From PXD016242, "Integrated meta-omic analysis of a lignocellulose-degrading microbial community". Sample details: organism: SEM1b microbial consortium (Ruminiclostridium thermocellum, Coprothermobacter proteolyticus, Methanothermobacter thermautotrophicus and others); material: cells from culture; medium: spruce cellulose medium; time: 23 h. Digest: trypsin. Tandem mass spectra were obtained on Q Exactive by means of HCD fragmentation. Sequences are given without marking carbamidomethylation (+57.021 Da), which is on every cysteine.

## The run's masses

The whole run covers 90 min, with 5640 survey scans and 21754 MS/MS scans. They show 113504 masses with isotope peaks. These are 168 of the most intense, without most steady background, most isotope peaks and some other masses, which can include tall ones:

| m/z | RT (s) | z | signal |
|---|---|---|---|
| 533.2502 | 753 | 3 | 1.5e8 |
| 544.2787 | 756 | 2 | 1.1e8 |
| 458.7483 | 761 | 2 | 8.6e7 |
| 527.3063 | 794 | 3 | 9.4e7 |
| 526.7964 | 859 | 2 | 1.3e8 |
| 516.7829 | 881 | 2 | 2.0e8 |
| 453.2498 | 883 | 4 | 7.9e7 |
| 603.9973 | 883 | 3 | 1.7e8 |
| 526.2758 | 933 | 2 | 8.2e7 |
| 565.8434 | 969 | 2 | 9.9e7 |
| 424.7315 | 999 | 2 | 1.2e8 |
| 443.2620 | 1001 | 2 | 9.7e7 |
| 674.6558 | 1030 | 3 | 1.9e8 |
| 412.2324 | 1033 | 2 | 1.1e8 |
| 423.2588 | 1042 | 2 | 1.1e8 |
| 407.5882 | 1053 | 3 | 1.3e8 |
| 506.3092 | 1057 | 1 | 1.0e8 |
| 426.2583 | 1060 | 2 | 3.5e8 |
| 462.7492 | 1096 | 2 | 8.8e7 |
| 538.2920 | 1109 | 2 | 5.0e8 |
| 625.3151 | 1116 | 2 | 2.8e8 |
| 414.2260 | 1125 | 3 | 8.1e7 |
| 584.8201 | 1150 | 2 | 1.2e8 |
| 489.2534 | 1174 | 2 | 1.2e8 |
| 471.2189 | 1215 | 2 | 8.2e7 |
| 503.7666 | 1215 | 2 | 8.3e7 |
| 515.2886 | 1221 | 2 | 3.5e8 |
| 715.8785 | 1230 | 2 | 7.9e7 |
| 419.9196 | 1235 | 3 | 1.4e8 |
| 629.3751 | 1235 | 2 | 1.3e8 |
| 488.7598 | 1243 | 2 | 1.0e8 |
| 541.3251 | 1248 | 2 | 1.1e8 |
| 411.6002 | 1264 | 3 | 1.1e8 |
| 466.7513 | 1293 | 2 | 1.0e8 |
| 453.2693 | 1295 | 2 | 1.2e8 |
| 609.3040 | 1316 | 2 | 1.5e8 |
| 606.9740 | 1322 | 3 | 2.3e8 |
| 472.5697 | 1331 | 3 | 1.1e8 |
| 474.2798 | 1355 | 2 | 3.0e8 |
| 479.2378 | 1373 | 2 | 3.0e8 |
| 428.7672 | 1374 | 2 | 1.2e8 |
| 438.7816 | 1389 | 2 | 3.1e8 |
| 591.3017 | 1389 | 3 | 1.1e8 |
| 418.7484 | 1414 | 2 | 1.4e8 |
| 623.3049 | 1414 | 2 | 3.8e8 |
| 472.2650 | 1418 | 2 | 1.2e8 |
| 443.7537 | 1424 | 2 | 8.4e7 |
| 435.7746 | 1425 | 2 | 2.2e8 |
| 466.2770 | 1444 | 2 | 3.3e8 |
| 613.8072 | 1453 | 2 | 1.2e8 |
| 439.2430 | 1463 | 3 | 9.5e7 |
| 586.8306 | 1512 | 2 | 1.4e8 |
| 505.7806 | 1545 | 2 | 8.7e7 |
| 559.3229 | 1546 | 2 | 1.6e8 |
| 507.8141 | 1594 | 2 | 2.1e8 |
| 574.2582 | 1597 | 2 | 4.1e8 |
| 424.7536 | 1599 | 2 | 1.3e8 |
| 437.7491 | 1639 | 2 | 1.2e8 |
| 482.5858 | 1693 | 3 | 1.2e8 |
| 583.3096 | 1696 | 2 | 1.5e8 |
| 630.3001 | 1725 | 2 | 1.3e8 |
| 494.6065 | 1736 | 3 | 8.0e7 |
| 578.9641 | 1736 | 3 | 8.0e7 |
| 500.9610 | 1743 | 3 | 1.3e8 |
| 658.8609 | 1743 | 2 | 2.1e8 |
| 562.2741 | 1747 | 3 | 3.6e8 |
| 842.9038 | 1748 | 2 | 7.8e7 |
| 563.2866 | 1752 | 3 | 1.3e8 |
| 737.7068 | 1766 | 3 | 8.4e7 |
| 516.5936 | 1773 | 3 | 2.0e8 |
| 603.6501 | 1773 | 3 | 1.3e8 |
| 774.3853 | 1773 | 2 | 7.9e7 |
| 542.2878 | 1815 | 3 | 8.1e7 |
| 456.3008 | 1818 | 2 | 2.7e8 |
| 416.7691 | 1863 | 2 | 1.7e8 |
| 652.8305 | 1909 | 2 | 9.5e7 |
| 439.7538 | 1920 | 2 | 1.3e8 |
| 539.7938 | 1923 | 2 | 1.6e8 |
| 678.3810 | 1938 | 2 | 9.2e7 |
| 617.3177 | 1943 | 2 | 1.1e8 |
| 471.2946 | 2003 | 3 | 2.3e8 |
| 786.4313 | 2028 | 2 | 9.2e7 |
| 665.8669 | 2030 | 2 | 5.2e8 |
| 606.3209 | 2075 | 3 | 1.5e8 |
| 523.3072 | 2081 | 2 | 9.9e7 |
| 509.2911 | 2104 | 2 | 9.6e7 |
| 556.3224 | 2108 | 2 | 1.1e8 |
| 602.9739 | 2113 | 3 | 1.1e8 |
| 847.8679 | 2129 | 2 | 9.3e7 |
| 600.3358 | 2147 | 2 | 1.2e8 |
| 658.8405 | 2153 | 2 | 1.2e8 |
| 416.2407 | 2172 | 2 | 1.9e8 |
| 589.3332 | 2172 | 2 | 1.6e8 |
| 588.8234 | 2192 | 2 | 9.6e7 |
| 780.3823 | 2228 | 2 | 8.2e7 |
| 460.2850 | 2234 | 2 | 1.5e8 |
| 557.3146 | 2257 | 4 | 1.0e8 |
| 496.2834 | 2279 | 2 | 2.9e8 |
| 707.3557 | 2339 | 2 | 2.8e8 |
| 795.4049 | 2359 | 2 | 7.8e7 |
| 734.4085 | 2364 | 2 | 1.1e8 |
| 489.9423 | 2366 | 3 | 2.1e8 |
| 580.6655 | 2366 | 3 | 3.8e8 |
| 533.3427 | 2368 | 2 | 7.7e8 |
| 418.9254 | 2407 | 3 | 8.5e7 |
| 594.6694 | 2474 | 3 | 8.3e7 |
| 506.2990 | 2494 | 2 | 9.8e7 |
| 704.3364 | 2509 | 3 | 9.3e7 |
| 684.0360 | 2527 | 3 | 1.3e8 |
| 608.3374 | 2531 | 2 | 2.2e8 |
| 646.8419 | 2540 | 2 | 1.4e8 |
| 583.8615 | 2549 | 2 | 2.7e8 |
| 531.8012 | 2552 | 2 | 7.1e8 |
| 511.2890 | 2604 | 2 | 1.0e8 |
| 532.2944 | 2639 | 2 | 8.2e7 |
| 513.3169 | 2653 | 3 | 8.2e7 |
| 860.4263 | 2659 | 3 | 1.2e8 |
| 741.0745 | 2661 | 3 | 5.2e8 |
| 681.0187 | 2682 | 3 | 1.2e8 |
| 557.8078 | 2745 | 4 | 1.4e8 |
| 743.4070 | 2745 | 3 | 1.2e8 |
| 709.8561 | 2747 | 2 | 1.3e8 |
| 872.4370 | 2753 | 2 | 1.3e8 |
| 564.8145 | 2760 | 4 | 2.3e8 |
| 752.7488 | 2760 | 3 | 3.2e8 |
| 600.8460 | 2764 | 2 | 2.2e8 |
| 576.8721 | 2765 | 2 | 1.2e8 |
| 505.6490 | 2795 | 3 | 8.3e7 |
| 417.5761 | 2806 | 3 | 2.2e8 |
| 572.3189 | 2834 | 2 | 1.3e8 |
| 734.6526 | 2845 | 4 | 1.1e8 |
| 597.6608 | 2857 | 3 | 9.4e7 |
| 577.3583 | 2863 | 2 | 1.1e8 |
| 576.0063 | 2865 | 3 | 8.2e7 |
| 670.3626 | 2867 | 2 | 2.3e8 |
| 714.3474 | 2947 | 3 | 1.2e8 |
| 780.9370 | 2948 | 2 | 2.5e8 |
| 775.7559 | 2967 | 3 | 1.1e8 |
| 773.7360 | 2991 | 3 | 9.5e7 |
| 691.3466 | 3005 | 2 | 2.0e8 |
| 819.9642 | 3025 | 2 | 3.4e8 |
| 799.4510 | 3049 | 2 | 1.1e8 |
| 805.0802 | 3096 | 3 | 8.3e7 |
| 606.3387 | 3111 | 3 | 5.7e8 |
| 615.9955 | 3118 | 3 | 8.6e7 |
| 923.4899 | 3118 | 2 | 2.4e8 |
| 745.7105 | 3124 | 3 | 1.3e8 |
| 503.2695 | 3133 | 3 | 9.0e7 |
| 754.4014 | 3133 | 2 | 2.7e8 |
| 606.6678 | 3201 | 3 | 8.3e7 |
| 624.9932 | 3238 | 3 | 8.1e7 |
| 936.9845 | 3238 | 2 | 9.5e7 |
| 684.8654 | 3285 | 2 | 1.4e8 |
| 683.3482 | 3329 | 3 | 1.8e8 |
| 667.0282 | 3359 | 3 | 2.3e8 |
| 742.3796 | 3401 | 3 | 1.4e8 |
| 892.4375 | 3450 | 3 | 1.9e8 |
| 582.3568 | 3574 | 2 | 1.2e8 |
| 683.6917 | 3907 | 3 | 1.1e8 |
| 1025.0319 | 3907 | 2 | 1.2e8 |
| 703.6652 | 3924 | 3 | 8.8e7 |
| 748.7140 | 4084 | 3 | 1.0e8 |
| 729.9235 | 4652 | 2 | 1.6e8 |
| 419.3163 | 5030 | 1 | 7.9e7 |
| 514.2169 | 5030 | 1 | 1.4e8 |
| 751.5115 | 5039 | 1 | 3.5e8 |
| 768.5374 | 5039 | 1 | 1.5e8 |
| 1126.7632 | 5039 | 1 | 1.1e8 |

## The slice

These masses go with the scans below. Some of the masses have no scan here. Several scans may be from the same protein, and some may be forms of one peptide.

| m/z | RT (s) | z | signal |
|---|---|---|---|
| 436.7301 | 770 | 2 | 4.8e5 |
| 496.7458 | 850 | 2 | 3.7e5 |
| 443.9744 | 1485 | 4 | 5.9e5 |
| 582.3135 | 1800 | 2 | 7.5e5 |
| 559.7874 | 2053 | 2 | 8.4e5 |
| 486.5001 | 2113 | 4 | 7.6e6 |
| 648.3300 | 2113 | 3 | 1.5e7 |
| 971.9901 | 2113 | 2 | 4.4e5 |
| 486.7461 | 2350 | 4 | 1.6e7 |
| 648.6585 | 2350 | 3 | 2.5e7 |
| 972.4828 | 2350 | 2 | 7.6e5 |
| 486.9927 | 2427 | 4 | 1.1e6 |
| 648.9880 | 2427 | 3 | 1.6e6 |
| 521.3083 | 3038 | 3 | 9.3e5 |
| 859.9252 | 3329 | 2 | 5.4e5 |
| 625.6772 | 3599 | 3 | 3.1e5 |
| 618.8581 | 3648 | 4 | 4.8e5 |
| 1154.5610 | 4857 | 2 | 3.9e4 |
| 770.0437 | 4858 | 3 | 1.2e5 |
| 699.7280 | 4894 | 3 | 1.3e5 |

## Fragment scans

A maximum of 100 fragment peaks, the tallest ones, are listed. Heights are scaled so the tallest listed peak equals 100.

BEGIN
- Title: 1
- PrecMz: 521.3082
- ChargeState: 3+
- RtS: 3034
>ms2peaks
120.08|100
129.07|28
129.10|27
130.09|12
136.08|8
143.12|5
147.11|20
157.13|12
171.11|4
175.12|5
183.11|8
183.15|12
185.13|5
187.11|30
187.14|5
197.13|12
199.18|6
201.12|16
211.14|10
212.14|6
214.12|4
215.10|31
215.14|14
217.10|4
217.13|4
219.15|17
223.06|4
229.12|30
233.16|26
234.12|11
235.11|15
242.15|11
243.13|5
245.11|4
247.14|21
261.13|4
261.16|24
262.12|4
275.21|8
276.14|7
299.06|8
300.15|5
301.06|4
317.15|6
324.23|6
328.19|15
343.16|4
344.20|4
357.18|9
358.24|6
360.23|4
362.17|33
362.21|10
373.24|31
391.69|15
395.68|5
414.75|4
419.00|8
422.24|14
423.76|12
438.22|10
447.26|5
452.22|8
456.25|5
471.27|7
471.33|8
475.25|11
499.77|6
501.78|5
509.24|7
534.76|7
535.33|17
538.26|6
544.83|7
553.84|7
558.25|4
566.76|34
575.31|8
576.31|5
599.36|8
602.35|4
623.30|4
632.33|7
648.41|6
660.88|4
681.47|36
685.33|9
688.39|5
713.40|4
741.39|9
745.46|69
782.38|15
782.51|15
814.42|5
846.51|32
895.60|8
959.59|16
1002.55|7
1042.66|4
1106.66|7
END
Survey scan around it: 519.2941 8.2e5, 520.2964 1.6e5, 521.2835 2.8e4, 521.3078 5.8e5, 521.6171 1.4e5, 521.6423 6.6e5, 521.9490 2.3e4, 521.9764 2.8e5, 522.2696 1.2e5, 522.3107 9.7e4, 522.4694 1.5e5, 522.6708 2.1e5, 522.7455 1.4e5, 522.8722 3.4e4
Possible sequences:
- GALDVFLTPIIM(ox)KK - 99%
Marked peaks: 147.11 y(1)+, 275.21 y(2)+, 422.24 y(3)+, 535.33 y(4)+, 648.41 y(5)+, 745.46 y(6)+, 373.24 y(6)++, 846.51 y(7)+, 423.76 y(7)++, 959.59 y(8)+, 1106.66 y(9)+, 553.84 y(9)++, 660.88 y(11)++, 129.07 b(2)+, 242.15 b(3)+, 357.18 b(4)+, 456.25 b(5)+, 129.10 y(1)-H2O+, 130.09 y(1)-NH3+, 358.24 y(3)-CH4SO+, 471.33 y(4)-CH4SO+, 681.47 y(6)-CH4SO+, 782.51 y(7)-CH4SO+, 414.75 y(7)-H2O++, 895.60 y(8)-CH4SO+, 1042.66 y(9)-CH4SO+, 544.83 y(9)-H2O++, 300.15 internal-ALD, 324.23 internal-PII, 328.19 internal-LDV, 344.20 internal-FLT-H2O, 360.23 internal-VFL, 362.17 internal-DVF, 362.21 internal-FLT, 471.27 internal-PIIM(ox), 475.25 internal-LDVF, 599.36 internal-PIIM(ox)K, 120.08 immonium F

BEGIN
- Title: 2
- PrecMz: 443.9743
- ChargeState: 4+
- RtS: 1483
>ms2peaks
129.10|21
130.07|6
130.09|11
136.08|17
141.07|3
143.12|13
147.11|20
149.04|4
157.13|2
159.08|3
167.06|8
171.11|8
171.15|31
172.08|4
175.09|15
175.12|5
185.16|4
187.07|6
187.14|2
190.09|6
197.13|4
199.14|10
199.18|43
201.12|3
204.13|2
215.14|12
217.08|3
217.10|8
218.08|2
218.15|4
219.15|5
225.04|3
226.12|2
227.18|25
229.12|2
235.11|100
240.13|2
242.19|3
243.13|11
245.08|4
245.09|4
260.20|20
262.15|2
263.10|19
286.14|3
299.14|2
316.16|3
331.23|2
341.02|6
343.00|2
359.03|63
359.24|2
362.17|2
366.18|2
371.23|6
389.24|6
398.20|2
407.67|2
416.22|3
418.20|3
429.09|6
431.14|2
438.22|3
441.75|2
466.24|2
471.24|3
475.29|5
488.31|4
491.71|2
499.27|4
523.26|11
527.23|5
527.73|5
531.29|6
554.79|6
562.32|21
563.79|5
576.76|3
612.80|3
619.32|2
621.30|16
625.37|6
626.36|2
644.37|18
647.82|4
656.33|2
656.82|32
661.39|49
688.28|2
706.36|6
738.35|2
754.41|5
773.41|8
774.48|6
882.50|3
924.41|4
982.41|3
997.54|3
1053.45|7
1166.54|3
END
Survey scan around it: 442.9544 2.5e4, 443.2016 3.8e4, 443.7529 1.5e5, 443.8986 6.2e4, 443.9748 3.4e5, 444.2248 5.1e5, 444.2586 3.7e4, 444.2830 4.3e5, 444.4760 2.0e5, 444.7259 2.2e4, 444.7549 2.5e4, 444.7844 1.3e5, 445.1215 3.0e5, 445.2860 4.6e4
Possible sequences: unidentified

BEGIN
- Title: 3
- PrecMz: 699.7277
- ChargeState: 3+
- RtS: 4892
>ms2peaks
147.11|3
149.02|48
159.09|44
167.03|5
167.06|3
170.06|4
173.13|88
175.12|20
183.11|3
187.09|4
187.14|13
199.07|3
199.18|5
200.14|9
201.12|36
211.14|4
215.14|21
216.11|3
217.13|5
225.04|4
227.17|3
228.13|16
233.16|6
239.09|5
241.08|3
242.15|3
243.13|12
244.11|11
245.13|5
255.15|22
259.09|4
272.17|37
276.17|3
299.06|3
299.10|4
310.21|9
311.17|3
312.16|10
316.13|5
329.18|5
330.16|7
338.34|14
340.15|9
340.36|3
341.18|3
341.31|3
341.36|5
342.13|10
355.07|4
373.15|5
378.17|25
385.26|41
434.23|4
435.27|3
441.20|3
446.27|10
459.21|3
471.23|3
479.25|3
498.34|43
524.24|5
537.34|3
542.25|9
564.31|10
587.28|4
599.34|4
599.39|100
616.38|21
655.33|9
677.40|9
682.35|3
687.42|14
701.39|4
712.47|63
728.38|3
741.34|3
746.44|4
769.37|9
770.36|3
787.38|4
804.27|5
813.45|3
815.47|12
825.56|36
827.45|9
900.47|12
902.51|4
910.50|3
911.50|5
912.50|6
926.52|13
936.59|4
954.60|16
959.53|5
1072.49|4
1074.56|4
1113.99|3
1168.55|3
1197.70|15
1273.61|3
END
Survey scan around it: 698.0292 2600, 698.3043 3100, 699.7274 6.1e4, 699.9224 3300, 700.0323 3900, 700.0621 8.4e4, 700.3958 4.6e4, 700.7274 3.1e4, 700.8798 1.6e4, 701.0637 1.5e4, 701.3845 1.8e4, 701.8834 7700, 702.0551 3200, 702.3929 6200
Possible sequences: no reliable match

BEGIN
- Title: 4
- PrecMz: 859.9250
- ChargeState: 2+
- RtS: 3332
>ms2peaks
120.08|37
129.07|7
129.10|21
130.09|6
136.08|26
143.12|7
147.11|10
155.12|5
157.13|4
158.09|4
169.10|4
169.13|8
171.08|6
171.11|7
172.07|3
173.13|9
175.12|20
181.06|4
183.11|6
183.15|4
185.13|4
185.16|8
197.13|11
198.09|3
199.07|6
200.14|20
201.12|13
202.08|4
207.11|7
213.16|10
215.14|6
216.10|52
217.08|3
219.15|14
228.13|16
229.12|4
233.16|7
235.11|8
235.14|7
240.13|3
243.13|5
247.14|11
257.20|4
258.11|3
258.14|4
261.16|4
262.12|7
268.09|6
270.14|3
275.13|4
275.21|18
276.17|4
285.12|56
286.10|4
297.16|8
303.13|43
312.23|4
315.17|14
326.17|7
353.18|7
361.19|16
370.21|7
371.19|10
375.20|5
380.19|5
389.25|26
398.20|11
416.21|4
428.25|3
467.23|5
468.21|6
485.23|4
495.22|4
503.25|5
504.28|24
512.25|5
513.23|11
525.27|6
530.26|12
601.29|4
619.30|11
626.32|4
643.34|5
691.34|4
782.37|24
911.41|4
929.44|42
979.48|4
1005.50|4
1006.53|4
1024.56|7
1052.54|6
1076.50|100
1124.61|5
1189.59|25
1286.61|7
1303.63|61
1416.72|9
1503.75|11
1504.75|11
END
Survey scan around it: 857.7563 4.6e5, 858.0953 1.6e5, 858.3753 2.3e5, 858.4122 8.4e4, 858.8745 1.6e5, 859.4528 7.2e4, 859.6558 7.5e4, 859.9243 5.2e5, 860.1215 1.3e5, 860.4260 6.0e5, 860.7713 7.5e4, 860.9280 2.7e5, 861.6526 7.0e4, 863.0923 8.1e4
Possible sequences:
- TNSINIFFYDDLTR - 99%
Marked peaks: 175.12 y(1)+, 276.17 y(2)+, 389.25 y(3)+, 504.28 y(4)+, 619.30 y(5)+, 782.37 y(6)+, 929.44 y(7)+, 1076.50 y(8)+, 1189.59 y(9)+, 1303.63 y(10)+, 1416.72 y(11)+, 1503.75 y(12)+, 216.10 b(2)+, 303.13 b(3)+, 416.21 b(4)+, 530.26 b(5)+, 643.34 b(6)+, 158.09 y(1)-NH3+, 601.29 y(5)-H2O+, 1286.61 y(10)-NH3+, 198.09 b(2)-H2O+, 199.07 b(2)-NH3+, 285.12 b(3)-H2O+, 286.10 b(3)-NH3+, 398.20 b(4)-H2O+, 512.25 b(5)-H2O+, 513.23 b(5)-NH3+, 626.32 b(6)-NH3+, 275.13 a(3)+, 173.13 internal-SI-CO, 183.11 internal-SI-H2O, 197.13 internal-LT-H2O, 200.14 internal-IN-CO, 201.12 internal-SI, 202.08 internal-NS, 215.14 internal-LT, 228.13 internal-IN, 229.12 internal-DL, 233.16 internal-IF-CO, 261.16 internal-IF, 297.16 internal-NSI-H2O, 315.17 internal-NSI, 375.20 internal-NIF, 428.25 internal-SINI, 120.08 immonium F, 136.08 immonium Y, 1504.75 y(12)+ M+1

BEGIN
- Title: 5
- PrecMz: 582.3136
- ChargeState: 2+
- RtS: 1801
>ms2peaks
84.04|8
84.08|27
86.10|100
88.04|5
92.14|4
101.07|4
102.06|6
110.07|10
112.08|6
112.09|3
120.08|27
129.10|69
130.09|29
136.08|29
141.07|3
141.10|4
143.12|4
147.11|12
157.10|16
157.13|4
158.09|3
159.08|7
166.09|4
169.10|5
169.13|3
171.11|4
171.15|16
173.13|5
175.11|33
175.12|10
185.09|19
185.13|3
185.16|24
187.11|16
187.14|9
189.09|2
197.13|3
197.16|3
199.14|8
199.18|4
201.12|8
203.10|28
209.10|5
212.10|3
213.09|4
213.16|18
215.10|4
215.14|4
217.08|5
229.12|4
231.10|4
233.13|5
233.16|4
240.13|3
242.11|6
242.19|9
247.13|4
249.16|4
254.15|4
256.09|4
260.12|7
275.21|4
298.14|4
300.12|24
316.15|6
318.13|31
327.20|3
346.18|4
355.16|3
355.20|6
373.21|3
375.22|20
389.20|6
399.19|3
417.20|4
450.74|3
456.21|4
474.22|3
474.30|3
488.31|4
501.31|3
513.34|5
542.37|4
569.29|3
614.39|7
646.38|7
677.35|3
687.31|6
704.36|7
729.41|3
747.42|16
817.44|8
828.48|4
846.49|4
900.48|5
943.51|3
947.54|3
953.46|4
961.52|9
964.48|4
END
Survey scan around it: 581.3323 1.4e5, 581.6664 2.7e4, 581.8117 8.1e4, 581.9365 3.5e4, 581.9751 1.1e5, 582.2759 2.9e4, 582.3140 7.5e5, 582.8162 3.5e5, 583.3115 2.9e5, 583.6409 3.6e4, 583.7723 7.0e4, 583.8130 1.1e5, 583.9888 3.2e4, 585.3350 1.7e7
Possible sequences:
- TTDVTGTIKLD - 99%
Marked peaks: 247.13 y(2)+, 375.22 y(3)+, 488.31 y(4)+, 646.38 y(6)+, 747.42 y(7)+, 846.49 y(8)+, 961.52 y(9)+, 203.10 b(2)+, 318.13 b(3)+, 417.20 b(4)+, 229.12 y(2)-H2O+, 729.41 y(7)-H2O+, 828.48 y(8)-H2O+, 943.51 y(9)-H2O+, 185.09 b(2)-H2O+, 300.12 b(3)-H2O+, 399.19 b(4)-H2O+, 900.48 b(9)-NH3+, 175.11 a(2)+, 389.20 a(4)+, 242.11 internal-TGT-H2O, 260.12 internal-TGT, 298.14 internal-TDV-H2O, 316.15 internal-TDV, 373.21 internal-TGTI, 84.08 immonium K-NH3, 86.10 immonium L/I, 88.04 immonium D

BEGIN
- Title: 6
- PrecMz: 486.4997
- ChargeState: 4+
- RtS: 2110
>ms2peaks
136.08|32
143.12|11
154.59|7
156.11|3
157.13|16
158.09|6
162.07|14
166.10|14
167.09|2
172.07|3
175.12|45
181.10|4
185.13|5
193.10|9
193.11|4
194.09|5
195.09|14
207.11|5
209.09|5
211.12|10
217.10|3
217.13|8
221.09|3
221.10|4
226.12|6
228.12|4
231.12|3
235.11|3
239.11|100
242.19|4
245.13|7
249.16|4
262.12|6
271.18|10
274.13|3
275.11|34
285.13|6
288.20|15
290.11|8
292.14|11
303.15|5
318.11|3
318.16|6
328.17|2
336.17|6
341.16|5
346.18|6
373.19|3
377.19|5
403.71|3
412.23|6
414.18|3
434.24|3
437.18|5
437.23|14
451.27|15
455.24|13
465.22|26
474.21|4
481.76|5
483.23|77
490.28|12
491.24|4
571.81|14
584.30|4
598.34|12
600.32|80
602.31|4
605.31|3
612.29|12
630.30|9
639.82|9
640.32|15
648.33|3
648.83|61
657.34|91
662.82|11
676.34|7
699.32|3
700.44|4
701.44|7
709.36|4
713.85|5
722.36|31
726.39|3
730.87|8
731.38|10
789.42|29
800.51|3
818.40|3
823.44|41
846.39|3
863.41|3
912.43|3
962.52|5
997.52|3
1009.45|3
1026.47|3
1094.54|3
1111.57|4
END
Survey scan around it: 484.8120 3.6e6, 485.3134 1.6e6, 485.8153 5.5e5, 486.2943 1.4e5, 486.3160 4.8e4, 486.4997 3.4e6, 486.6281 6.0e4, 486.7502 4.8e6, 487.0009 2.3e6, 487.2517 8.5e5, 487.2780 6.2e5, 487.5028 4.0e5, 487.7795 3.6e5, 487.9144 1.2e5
Possible sequences:
- HTPFFNGYRPQFYIR - 99%
Marked peaks: 175.12 y(1)+, 288.20 y(2)+, 451.27 y(3)+, 598.34 y(4)+, 726.39 y(5)+, 823.44 y(6)+, 412.23 y(6)++, 490.28 y(7)++, 571.81 y(8)++, 600.32 y(9)++, 657.34 y(10)++, 730.87 y(11)++, 239.11 b(2)+, 336.17 b(3)+, 483.23 b(4)+, 630.30 b(5)+, 158.09 y(1)-NH3+, 271.18 y(2)-NH3+, 434.24 y(3)-NH3+, 709.36 y(5)-NH3+, 403.71 y(6)-NH3++, 962.52 y(7)-NH3+, 481.76 y(7)-NH3++, 648.83 y(10)-NH3++, 722.36 y(11)-NH3++, 221.10 b(2)-H2O+, 318.16 b(3)-H2O+, 465.22 b(4)-H2O+, 612.29 b(5)-H2O+, 474.21 b(8)-NH3++, 211.12 a(2)+, 455.24 a(4)+, 602.31 a(5)+, 172.07 internal-NG, 193.10 internal-GY-CO, 217.13 internal-PF-CO, 221.09 internal-GY, 226.12 internal-PQ, 245.13 internal-PF, 262.12 internal-FN, 328.17 internal-TPF-H2O, 346.18 internal-TPF, 373.19 internal-PQF, 377.19 internal-GYR, 491.24 internal-NGYR, 136.08 immonium Y, 731.38 y(11)++ M+1

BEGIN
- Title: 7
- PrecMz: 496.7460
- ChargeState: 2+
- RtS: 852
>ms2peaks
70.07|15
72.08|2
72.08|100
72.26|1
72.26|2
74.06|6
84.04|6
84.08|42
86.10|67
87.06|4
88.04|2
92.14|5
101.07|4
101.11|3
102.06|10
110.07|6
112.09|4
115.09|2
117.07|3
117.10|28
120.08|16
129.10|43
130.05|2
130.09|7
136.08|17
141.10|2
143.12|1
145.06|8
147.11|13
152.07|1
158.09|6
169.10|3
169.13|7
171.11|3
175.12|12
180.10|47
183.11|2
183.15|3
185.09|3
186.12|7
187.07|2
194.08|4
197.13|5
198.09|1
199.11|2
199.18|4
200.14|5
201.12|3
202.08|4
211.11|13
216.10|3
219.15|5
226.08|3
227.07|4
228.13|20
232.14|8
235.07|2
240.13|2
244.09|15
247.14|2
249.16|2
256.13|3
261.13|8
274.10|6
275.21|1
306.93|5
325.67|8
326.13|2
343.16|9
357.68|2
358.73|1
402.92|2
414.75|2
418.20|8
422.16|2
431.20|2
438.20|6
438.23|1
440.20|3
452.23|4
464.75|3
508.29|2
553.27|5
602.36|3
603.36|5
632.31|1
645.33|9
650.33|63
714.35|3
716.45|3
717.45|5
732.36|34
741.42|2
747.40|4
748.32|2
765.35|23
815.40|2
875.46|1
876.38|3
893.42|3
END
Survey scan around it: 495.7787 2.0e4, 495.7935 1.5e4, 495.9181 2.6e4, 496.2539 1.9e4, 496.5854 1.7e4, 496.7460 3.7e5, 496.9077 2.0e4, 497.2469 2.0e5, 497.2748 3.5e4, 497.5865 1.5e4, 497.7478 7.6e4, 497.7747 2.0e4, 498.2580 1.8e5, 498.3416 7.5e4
Possible sequences:
- LM(ox)SGGIGEGR - 99%
Marked peaks: 175.12 y(1)+, 232.14 y(2)+, 418.20 y(4)+, 645.33 y(7)+, 732.36 y(8)+, 440.20 y(9)++, 261.13 b(2)+, 158.09 y(1)-NH3+, 714.35 y(8)-H2O+, 357.68 y(8)-H2O++, 815.40 y(9)-CH4SO+, 431.20 y(9)-H2O++, 197.13 b(2)-CH4SO+, 464.75 precursor-CH4SO++, 84.04 immonium E-H2O, 86.10 immonium L/I, 102.06 immonium E, 112.09 immonium R-NH3

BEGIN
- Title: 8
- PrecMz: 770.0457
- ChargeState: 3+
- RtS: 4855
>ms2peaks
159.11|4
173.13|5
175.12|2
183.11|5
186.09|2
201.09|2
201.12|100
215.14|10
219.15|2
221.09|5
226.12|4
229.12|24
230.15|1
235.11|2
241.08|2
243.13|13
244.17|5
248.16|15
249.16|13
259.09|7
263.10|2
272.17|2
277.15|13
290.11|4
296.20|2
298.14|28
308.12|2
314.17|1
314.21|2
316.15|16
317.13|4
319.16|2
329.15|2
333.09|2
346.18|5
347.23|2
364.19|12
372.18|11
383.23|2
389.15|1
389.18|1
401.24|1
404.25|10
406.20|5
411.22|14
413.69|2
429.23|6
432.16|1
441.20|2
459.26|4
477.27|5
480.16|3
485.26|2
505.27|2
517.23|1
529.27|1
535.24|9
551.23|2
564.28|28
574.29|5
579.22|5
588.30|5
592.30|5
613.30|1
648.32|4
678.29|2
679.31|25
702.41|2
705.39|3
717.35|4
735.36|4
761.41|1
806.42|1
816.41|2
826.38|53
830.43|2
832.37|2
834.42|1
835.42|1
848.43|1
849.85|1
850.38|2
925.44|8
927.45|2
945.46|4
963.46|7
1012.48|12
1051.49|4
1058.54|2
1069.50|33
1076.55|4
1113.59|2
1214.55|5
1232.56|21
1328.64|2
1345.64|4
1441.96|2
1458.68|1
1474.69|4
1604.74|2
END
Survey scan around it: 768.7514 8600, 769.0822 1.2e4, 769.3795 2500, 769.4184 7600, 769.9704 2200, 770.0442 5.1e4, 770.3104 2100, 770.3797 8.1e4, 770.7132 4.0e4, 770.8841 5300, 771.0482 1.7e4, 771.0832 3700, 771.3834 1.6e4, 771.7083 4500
Possible sequences:
- DISLYLEELYGSVFDCGVTK - 99%
Marked peaks: 248.16 y(2)+, 347.23 y(3)+, 404.25 y(4)+, 564.28 y(5)+, 679.31 y(6)+, 826.38 y(7)+, 413.69 y(7)++, 925.44 y(8)+, 1012.48 y(9)+, 1069.50 y(10)+, 1232.56 y(11)+, 1345.64 y(12)+, 1474.69 y(13)+, 229.12 b(2)+, 316.15 b(3)+, 429.23 b(4)+, 592.30 b(5)+, 705.39 b(6)+, 834.42 b(7)+, 963.46 b(8)+, 1076.55 b(9)+, 230.15 y(2)-H2O+, 1051.49 y(10)-H2O+, 1214.55 y(11)-H2O+, 298.14 b(3)-H2O+, 411.22 b(4)-H2O+, 574.29 b(5)-H2O+, 816.41 b(7)-H2O+, 945.46 b(8)-H2O+, 1058.54 b(9)-H2O+, 201.12 a(2)+, 401.24 a(4)+, 806.42 a(7)+, 215.14 internal-LE-CO, 221.09 internal-YG, 235.11 internal-FD-CO, 241.08 internal-EE-H2O, 243.13 internal-LE, 249.16 internal-LY-CO, 259.09 internal-EE, 263.10 internal-FD, 277.15 internal-LY, 290.11 internal-YGS-H2O, 296.20 internal-ISL-H2O, 308.12 internal-YGS, 314.21 internal-ISL, 317.13 internal-CGV, 333.09 internal-DCG, 346.18 internal-SLY-H2O, 364.19 internal-SLY, 372.18 internal-LEE, 406.20 internal-YLE, 432.16 internal-DCGV, 477.27 internal-ISLY, 480.16 internal-FDCG, 485.26 internal-LEEL, 535.24 internal-YLEE, 835.42 b(7)+ M+1

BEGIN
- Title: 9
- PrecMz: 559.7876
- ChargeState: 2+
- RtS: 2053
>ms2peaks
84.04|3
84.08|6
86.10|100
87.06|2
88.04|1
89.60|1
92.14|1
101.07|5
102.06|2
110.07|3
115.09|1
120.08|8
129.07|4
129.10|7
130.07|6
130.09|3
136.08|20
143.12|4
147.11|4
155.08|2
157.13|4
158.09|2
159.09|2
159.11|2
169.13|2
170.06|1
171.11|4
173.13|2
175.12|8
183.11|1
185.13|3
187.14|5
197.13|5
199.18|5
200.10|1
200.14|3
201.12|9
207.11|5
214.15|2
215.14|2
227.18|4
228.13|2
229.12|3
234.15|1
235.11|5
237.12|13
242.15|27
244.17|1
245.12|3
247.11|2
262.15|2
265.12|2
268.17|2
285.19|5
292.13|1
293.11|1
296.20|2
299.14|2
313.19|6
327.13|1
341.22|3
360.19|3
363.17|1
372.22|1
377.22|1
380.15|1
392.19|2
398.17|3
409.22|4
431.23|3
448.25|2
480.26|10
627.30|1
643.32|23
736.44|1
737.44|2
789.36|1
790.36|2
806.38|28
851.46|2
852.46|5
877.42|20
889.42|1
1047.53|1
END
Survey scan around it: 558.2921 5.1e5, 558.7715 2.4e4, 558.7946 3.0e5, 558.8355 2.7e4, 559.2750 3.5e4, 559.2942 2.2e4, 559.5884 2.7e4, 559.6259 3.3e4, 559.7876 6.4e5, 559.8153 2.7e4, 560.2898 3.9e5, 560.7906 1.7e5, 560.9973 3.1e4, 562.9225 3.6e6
Possible sequences:
- AGLAYYAFSR - 99%
Marked peaks: 175.12 y(1)+, 262.15 y(2)+, 409.22 y(3)+, 480.26 y(4)+, 643.32 y(5)+, 806.38 y(6)+, 877.42 y(7)+, 1047.53 y(9)+, 129.07 b(2)+, 242.15 b(3)+, 313.19 b(4)+, 158.09 y(1)-NH3+, 245.12 y(2)-NH3+, 392.19 y(3)-NH3+, 789.36 y(6)-NH3+, 101.07 a(2)+, 214.15 a(3)+, 285.19 a(4)+, 143.12 internal-GL-CO, 157.13 internal-LA-CO, 171.11 internal-GL, 185.13 internal-LA, 207.11 internal-AY-CO, 235.11 internal-AY, 299.14 internal-YY-CO, 327.13 internal-YY, 398.17 internal-AYY, 86.10 immonium L/I, 120.08 immonium F, 136.08 immonium Y

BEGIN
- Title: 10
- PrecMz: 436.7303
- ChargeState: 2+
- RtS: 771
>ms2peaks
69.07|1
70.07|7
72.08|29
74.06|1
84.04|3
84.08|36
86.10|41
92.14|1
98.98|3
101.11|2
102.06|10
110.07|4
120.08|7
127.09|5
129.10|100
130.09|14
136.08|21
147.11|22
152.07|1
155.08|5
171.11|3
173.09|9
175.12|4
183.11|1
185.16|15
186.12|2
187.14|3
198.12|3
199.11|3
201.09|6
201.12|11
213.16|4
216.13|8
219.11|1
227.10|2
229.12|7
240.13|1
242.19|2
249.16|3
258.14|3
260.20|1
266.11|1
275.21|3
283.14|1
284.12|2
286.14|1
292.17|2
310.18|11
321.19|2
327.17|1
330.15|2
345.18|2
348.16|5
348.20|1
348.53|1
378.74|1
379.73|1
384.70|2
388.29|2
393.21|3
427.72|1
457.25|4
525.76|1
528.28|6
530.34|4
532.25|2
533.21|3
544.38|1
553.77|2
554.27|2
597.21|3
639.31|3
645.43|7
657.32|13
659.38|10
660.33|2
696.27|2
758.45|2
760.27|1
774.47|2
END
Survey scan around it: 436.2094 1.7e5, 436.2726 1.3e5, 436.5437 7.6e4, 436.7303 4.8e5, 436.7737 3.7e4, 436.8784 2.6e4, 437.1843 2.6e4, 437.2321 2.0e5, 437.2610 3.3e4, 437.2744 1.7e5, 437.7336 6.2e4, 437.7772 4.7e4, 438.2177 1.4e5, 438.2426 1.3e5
Possible sequences:
- SKEAFYK - 99%
Marked peaks: 147.11 y(1)+, 310.18 y(2)+, 457.25 y(3)+, 528.28 y(4)+, 657.32 y(5)+, 393.21 y(6)++, 216.13 b(2)+, 345.18 b(3)+, 129.10 y(1)-H2O+, 130.09 y(1)-NH3+, 292.17 y(2)-H2O+, 639.31 y(5)-H2O+, 384.70 y(6)-NH3++, 198.12 b(2)-H2O+, 199.11 b(2)-NH3+, 327.17 b(3)-H2O+, 427.72 precursor-H2O++, 330.15 internal-EAF-H2O, 348.16 internal-EAF, 84.04 immonium E-H2O, 84.08 immonium K-NH3, 101.11 immonium K, 102.06 immonium E, 120.08 immonium F, 136.08 immonium Y

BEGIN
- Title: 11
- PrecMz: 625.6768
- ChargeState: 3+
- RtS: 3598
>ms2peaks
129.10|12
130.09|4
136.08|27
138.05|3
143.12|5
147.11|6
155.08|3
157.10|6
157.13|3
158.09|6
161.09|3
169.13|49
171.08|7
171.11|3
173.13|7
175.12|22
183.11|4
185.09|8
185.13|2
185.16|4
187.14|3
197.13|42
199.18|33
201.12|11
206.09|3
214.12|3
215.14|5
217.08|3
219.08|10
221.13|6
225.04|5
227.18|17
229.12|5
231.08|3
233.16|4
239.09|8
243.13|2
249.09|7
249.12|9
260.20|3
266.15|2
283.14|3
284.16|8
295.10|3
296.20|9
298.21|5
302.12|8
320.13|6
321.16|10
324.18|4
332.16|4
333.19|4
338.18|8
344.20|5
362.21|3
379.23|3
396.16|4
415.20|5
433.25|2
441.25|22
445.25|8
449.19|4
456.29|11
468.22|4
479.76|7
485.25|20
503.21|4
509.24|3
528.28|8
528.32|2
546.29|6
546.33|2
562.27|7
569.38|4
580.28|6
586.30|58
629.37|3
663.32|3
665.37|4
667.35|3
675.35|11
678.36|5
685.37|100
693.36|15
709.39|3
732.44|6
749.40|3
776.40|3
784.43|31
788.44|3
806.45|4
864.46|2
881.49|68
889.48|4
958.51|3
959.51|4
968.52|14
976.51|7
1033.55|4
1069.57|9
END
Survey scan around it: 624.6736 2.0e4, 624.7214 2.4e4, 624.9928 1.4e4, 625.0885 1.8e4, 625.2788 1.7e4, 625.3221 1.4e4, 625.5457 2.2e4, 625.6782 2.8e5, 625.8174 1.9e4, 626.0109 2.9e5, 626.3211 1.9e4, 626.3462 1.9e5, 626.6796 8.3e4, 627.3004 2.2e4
Possible sequences:
- LLAM(ox)TFLTSPVVTFYR - 99%
Marked peaks: 175.12 y(1)+, 338.18 y(2)+, 485.25 y(3)+, 586.30 y(4)+, 685.37 y(5)+, 784.43 y(6)+, 881.49 y(7)+, 441.25 y(7)++, 968.52 y(8)+, 1069.57 y(9)+, 665.37 y(11)++, 227.18 b(2)+, 298.21 b(3)+, 445.25 b(4)+, 546.29 b(5)+, 693.36 b(6)+, 806.45 b(7)+, 158.09 y(1)-NH3+, 321.16 y(2)-NH3+, 468.22 y(3)-NH3+, 667.35 y(5)-H2O+, 864.46 y(7)-NH3+, 528.28 b(5)-H2O+, 629.37 b(6)-CH4SO+, 675.35 b(6)-H2O+, 788.44 b(7)-H2O+, 889.48 b(8)-H2O+, 976.51 b(9)-H2O+, 199.18 a(2)+, 157.10 internal-SP-CO, 157.13 internal-LA-CO, 169.13 internal-PV-CO, 173.13 internal-VT-CO, 183.11 internal-VT-H2O, 185.09 internal-SP, 185.13 internal-LA, 187.14 internal-LT-CO, 197.13 internal-PV, 201.12 internal-VT, 215.14 internal-LT, 219.08 internal-AM(ox), 221.13 internal-TF-CO, 231.08 internal-M(ox)T-H2O, 249.09 internal-M(ox)T, 249.12 internal-TF, 266.15 internal-SPV-H2O, 284.16 internal-SPV, 296.20 internal-PVV, 302.12 internal-AM(ox)T-H2O, 320.13 internal-AM(ox)T, 332.16 internal-LAM(ox), 344.20 internal-TFL-H2O, 362.21 internal-TFL, 396.16 internal-M(ox)TF, 509.24 internal-M(ox)TFL, 136.08 immonium Y

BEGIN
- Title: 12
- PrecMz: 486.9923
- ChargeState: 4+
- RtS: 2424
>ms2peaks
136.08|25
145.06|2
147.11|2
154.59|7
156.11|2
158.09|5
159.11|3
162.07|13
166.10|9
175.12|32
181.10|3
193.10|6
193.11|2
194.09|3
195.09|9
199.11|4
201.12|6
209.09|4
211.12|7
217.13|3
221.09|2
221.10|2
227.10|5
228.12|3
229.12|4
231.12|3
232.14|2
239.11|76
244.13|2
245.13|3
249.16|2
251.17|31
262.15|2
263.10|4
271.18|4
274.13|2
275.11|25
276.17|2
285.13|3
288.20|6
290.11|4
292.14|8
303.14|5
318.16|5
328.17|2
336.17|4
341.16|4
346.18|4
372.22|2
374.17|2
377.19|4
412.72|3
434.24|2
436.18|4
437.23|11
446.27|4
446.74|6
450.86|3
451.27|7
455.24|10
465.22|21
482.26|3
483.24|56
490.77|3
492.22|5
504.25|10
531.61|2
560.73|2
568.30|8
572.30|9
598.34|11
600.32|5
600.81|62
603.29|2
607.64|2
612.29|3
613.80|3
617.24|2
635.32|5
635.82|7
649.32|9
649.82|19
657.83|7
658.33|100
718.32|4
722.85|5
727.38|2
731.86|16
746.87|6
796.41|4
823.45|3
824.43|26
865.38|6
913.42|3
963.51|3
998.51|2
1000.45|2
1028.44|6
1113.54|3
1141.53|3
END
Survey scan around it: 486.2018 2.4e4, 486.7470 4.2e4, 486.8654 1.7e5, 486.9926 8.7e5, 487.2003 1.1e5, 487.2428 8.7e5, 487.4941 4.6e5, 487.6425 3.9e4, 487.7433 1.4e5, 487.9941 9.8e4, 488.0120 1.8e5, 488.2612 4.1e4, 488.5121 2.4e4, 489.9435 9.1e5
Against scan 6, this peptide measures about 1.97 Da heavier. Recurring here: scan 6's b(2)+, b(3)+, b(4)+, y(1)+, y(2)+, y(3)+ and y(4)+. Moved by the same mass, divided by the ion's charge: that scan's y(10)++ to 658.33, y(11)++ to 731.86.
Possible sequences:
- HTPFFN(deam)GYRPQ(deam)FYIR - 99%
Marked peaks: 175.12 y(1)+, 288.20 y(2)+, 451.27 y(3)+, 598.34 y(4)+, 727.38 y(5)+, 824.43 y(6)+, 412.72 y(6)++, 490.77 y(7)++, 572.30 y(8)++, 600.81 y(9)++, 658.33 y(10)++, 731.86 y(11)++, 239.11 b(2)+, 336.17 b(3)+, 483.24 b(4)+, 158.09 y(1)-NH3+, 271.18 y(2)-NH3+, 434.24 y(3)-NH3+, 963.51 y(7)-NH3+, 482.26 y(7)-NH3++, 649.82 y(10)-NH3++, 221.10 b(2)-H2O+, 318.16 b(3)-H2O+, 465.22 b(4)-H2O+, 612.29 b(5)-H2O+, 211.12 a(2)+, 455.24 a(4)+, 181.10 internal-TP-H2O, 193.10 internal-GY-CO, 199.11 internal-TP, 217.13 internal-PF-CO, 221.09 internal-GY, 227.10 internal-PQ(deam), 245.13 internal-PF, 263.10 internal-FN(deam), 328.17 internal-TPF-H2O, 346.18 internal-TPF, 374.17 internal-PQ(deam)F, 377.19 internal-GYR, 492.22 internal-N(deam)GYR, 136.08 immonium Y

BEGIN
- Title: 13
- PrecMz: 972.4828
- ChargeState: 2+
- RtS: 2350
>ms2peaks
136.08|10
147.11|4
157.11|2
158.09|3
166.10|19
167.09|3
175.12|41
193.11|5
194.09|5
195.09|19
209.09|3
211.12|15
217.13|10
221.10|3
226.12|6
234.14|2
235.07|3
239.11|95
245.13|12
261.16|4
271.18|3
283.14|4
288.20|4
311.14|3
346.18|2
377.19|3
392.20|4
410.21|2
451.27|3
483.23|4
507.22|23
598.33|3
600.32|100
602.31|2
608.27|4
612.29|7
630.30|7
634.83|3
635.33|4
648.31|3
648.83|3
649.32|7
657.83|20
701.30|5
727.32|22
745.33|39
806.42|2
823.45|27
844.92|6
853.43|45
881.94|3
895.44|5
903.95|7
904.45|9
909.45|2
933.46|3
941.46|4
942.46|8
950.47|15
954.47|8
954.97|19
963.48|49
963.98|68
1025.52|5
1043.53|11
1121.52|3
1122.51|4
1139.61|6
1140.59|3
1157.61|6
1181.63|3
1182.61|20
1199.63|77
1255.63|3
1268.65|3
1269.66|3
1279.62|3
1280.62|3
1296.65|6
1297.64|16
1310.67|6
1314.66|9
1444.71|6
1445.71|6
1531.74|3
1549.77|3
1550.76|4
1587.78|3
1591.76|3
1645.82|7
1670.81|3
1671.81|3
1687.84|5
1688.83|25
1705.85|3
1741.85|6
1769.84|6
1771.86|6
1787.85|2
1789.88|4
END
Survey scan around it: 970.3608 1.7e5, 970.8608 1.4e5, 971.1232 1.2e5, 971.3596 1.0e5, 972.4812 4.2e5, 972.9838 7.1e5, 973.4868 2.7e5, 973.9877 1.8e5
Compared with scan 12, this peptide measures about 0.99 Da lighter. The peaks in common include scan 12's b(2)+, b(4)+, y(1)+, y(2)+, y(3)+ and y(4)+. Moved by the same mass, divided by the ion's charge: scan 12's y(6)+ to 823.45, y(9)++ to 600.32, y(10)++ to 657.83.
Possible sequences:
- HTPFFN(deam)GYRPQFYIR - 99%
Marked peaks: 175.12 y(1)+, 288.20 y(2)+, 451.27 y(3)+, 598.33 y(4)+, 823.45 y(6)+, 1199.63 y(9)+, 600.32 y(9)++, 1314.66 y(10)+, 657.83 y(10)++, 1705.85 y(13)+, 853.43 y(13)++, 903.95 y(14)++, 239.11 b(2)+, 483.23 b(4)+, 630.30 b(5)+, 745.33 b(6)+, 1121.52 b(9)+, 1769.84 b(14)+, 157.11 y(1)-H2O+, 158.09 y(1)-NH3+, 271.18 y(2)-NH3+, 806.42 y(6)-NH3+, 1182.61 y(9)-NH3+, 1297.64 y(10)-NH3+, 649.32 y(10)-NH3++, 1444.71 y(11)-NH3+, 1591.76 y(12)-NH3+, 1688.83 y(13)-NH3+, 844.92 y(13)-NH3++, 1789.88 y(14)-NH3+, 895.44 y(14)-NH3++, 221.10 b(2)-H2O+, 612.29 b(5)-H2O+, 727.32 b(6)-H2O+, 211.12 a(2)+, 602.31 a(5)+, 1741.85 a(14)+, 963.48 precursor-H2O++, 963.98 precursor-NH3++, 217.13 internal-PF-CO, 226.12 internal-PQ, 245.13 internal-PF, 283.14 internal-FY-CO, 311.14 internal-FY, 346.18 internal-TPF, 377.19 internal-GYR, 392.20 internal-PFF, 507.22 internal-PFFN(deam), 136.08 immonium Y, 904.45 y(14)++ M+1, 1122.51 b(9)+ M+1, 1445.71 y(11)-NH3+ M+1

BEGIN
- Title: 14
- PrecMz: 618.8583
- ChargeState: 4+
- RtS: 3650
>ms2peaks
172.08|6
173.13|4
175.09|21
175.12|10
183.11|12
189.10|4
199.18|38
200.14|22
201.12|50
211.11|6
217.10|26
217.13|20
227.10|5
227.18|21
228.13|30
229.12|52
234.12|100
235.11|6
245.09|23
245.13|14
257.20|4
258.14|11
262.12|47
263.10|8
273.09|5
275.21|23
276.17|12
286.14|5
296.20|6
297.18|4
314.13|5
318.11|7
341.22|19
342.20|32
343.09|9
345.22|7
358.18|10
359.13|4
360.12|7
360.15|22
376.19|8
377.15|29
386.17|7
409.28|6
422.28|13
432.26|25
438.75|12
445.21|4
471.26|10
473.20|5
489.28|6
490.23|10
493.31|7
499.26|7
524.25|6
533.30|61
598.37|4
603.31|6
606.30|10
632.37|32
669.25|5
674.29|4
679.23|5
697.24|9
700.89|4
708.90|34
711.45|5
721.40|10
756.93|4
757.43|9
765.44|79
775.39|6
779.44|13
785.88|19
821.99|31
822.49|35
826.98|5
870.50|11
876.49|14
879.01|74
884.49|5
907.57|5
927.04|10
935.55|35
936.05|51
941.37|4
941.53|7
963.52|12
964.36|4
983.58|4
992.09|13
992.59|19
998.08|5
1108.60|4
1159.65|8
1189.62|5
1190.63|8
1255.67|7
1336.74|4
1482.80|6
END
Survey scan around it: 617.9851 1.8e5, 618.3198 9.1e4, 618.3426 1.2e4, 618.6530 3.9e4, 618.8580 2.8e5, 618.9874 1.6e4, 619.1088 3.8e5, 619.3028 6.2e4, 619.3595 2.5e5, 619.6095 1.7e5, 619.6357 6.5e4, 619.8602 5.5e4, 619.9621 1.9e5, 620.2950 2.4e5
Possible sequences:
- NFDLLLNIITRPVLENNAFKK - 99%
Marked peaks: 275.21 y(2)+, 422.28 y(3)+, 493.31 y(4)+, 721.40 y(6)+, 963.52 y(8)+, 1159.65 y(10)+, 708.90 y(12)++, 765.44 y(13)++, 821.99 y(14)++, 879.01 y(15)++, 935.55 y(16)++, 992.09 y(17)++, 262.12 b(2)+, 377.15 b(3)+, 490.23 b(4)+, 603.31 b(5)+, 257.20 y(2)-H2O+, 756.93 y(13)-NH3++, 870.50 y(15)-NH3++, 927.04 y(16)-NH3++, 983.58 y(17)-NH3++, 245.09 b(2)-NH3+, 359.13 b(3)-H2O+, 360.12 b(3)-NH3+, 473.20 b(4)-NH3+, 234.12 a(2)+, 341.22 internal-LLN, 342.20 internal-DLL, 376.19 internal-FDL, 822.49 y(14)++ M+1, 936.05 y(16)++ M+1, 992.59 y(17)++ M+1

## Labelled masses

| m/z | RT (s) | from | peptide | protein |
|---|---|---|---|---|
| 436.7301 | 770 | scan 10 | SKEAFYK | larC |
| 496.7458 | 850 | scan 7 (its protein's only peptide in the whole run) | LM(ox)SGGIGEGR | atpB (rests on one peptide) |
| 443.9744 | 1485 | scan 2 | unlabelled | - |
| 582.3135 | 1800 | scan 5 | TTDVTGTIKLD | tuf |
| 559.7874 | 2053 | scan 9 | AGLAYYAFSR | Peptidase M16 domain protein (A3DE39) |
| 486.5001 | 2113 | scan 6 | HTPFFNGYRPQFYIR | tuf |
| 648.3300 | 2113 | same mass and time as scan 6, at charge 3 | HTPFFNGYRPQFYIR | tuf |
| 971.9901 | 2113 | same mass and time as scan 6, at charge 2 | HTPFFNGYRPQFYIR | tuf |
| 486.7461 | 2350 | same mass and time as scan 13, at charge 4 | HTPFFN(deam)GYRPQFYIR | tuf |
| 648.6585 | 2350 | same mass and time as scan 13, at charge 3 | HTPFFN(deam)GYRPQFYIR | tuf |
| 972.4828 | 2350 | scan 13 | HTPFFN(deam)GYRPQFYIR | tuf |
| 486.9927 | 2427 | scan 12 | HTPFFN(deam)GYRPQ(deam)FYIR | tuf |
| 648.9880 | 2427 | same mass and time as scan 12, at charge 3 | HTPFFN(deam)GYRPQ(deam)FYIR | tuf |
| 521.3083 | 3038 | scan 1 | GALDVFLTPIIM(ox)KK | larC |
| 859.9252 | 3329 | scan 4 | TNSINIFFYDDLTR | Peptidase M16 domain protein (A3DE39) |
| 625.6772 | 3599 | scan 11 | LLAM(ox)TFLTSPVVTFYR | Extracellular solute-binding protein family 1 (A3DGU6) |
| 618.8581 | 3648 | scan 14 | NFDLLLNIITRPVLENNAFKK | Peptidase M16 domain protein (A3DE39) |
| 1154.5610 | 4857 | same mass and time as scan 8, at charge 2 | DISLYLEELYGSVFDCGVTK | Peptidase M16 domain protein (A3DE39) |
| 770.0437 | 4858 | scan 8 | DISLYLEELYGSVFDCGVTK | Peptidase M16 domain protein (A3DE39) |
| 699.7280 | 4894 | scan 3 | unlabelled | - |

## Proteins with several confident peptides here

- Scans 1 and 10: 2 peptides of Pyridinium-3,5-bisthiocarboxylic acid mononucleotide nickel insertion protein (larC, F4LWV0, Tepidanaerobacter acetatoxydans). These scans cover residues 99-105 and 286-299 of its 400 residues.
- Scans 4, 8, 9 and 14: 4 peptides of Peptidase M16 domain protein (Cthe_0986, A3DE39, Acetivibrio thermocellus). These scans cover residues 31-44, 69-88, 117-137 and 306-315 of its 430 residues.
- Scans 5, 6, 12 and 13: 2 peptides of Elongation factor Tu (tuf, B5Y989, Coprothermobacter proteolyticus). These scans cover residues 331-356 of its 405 residues.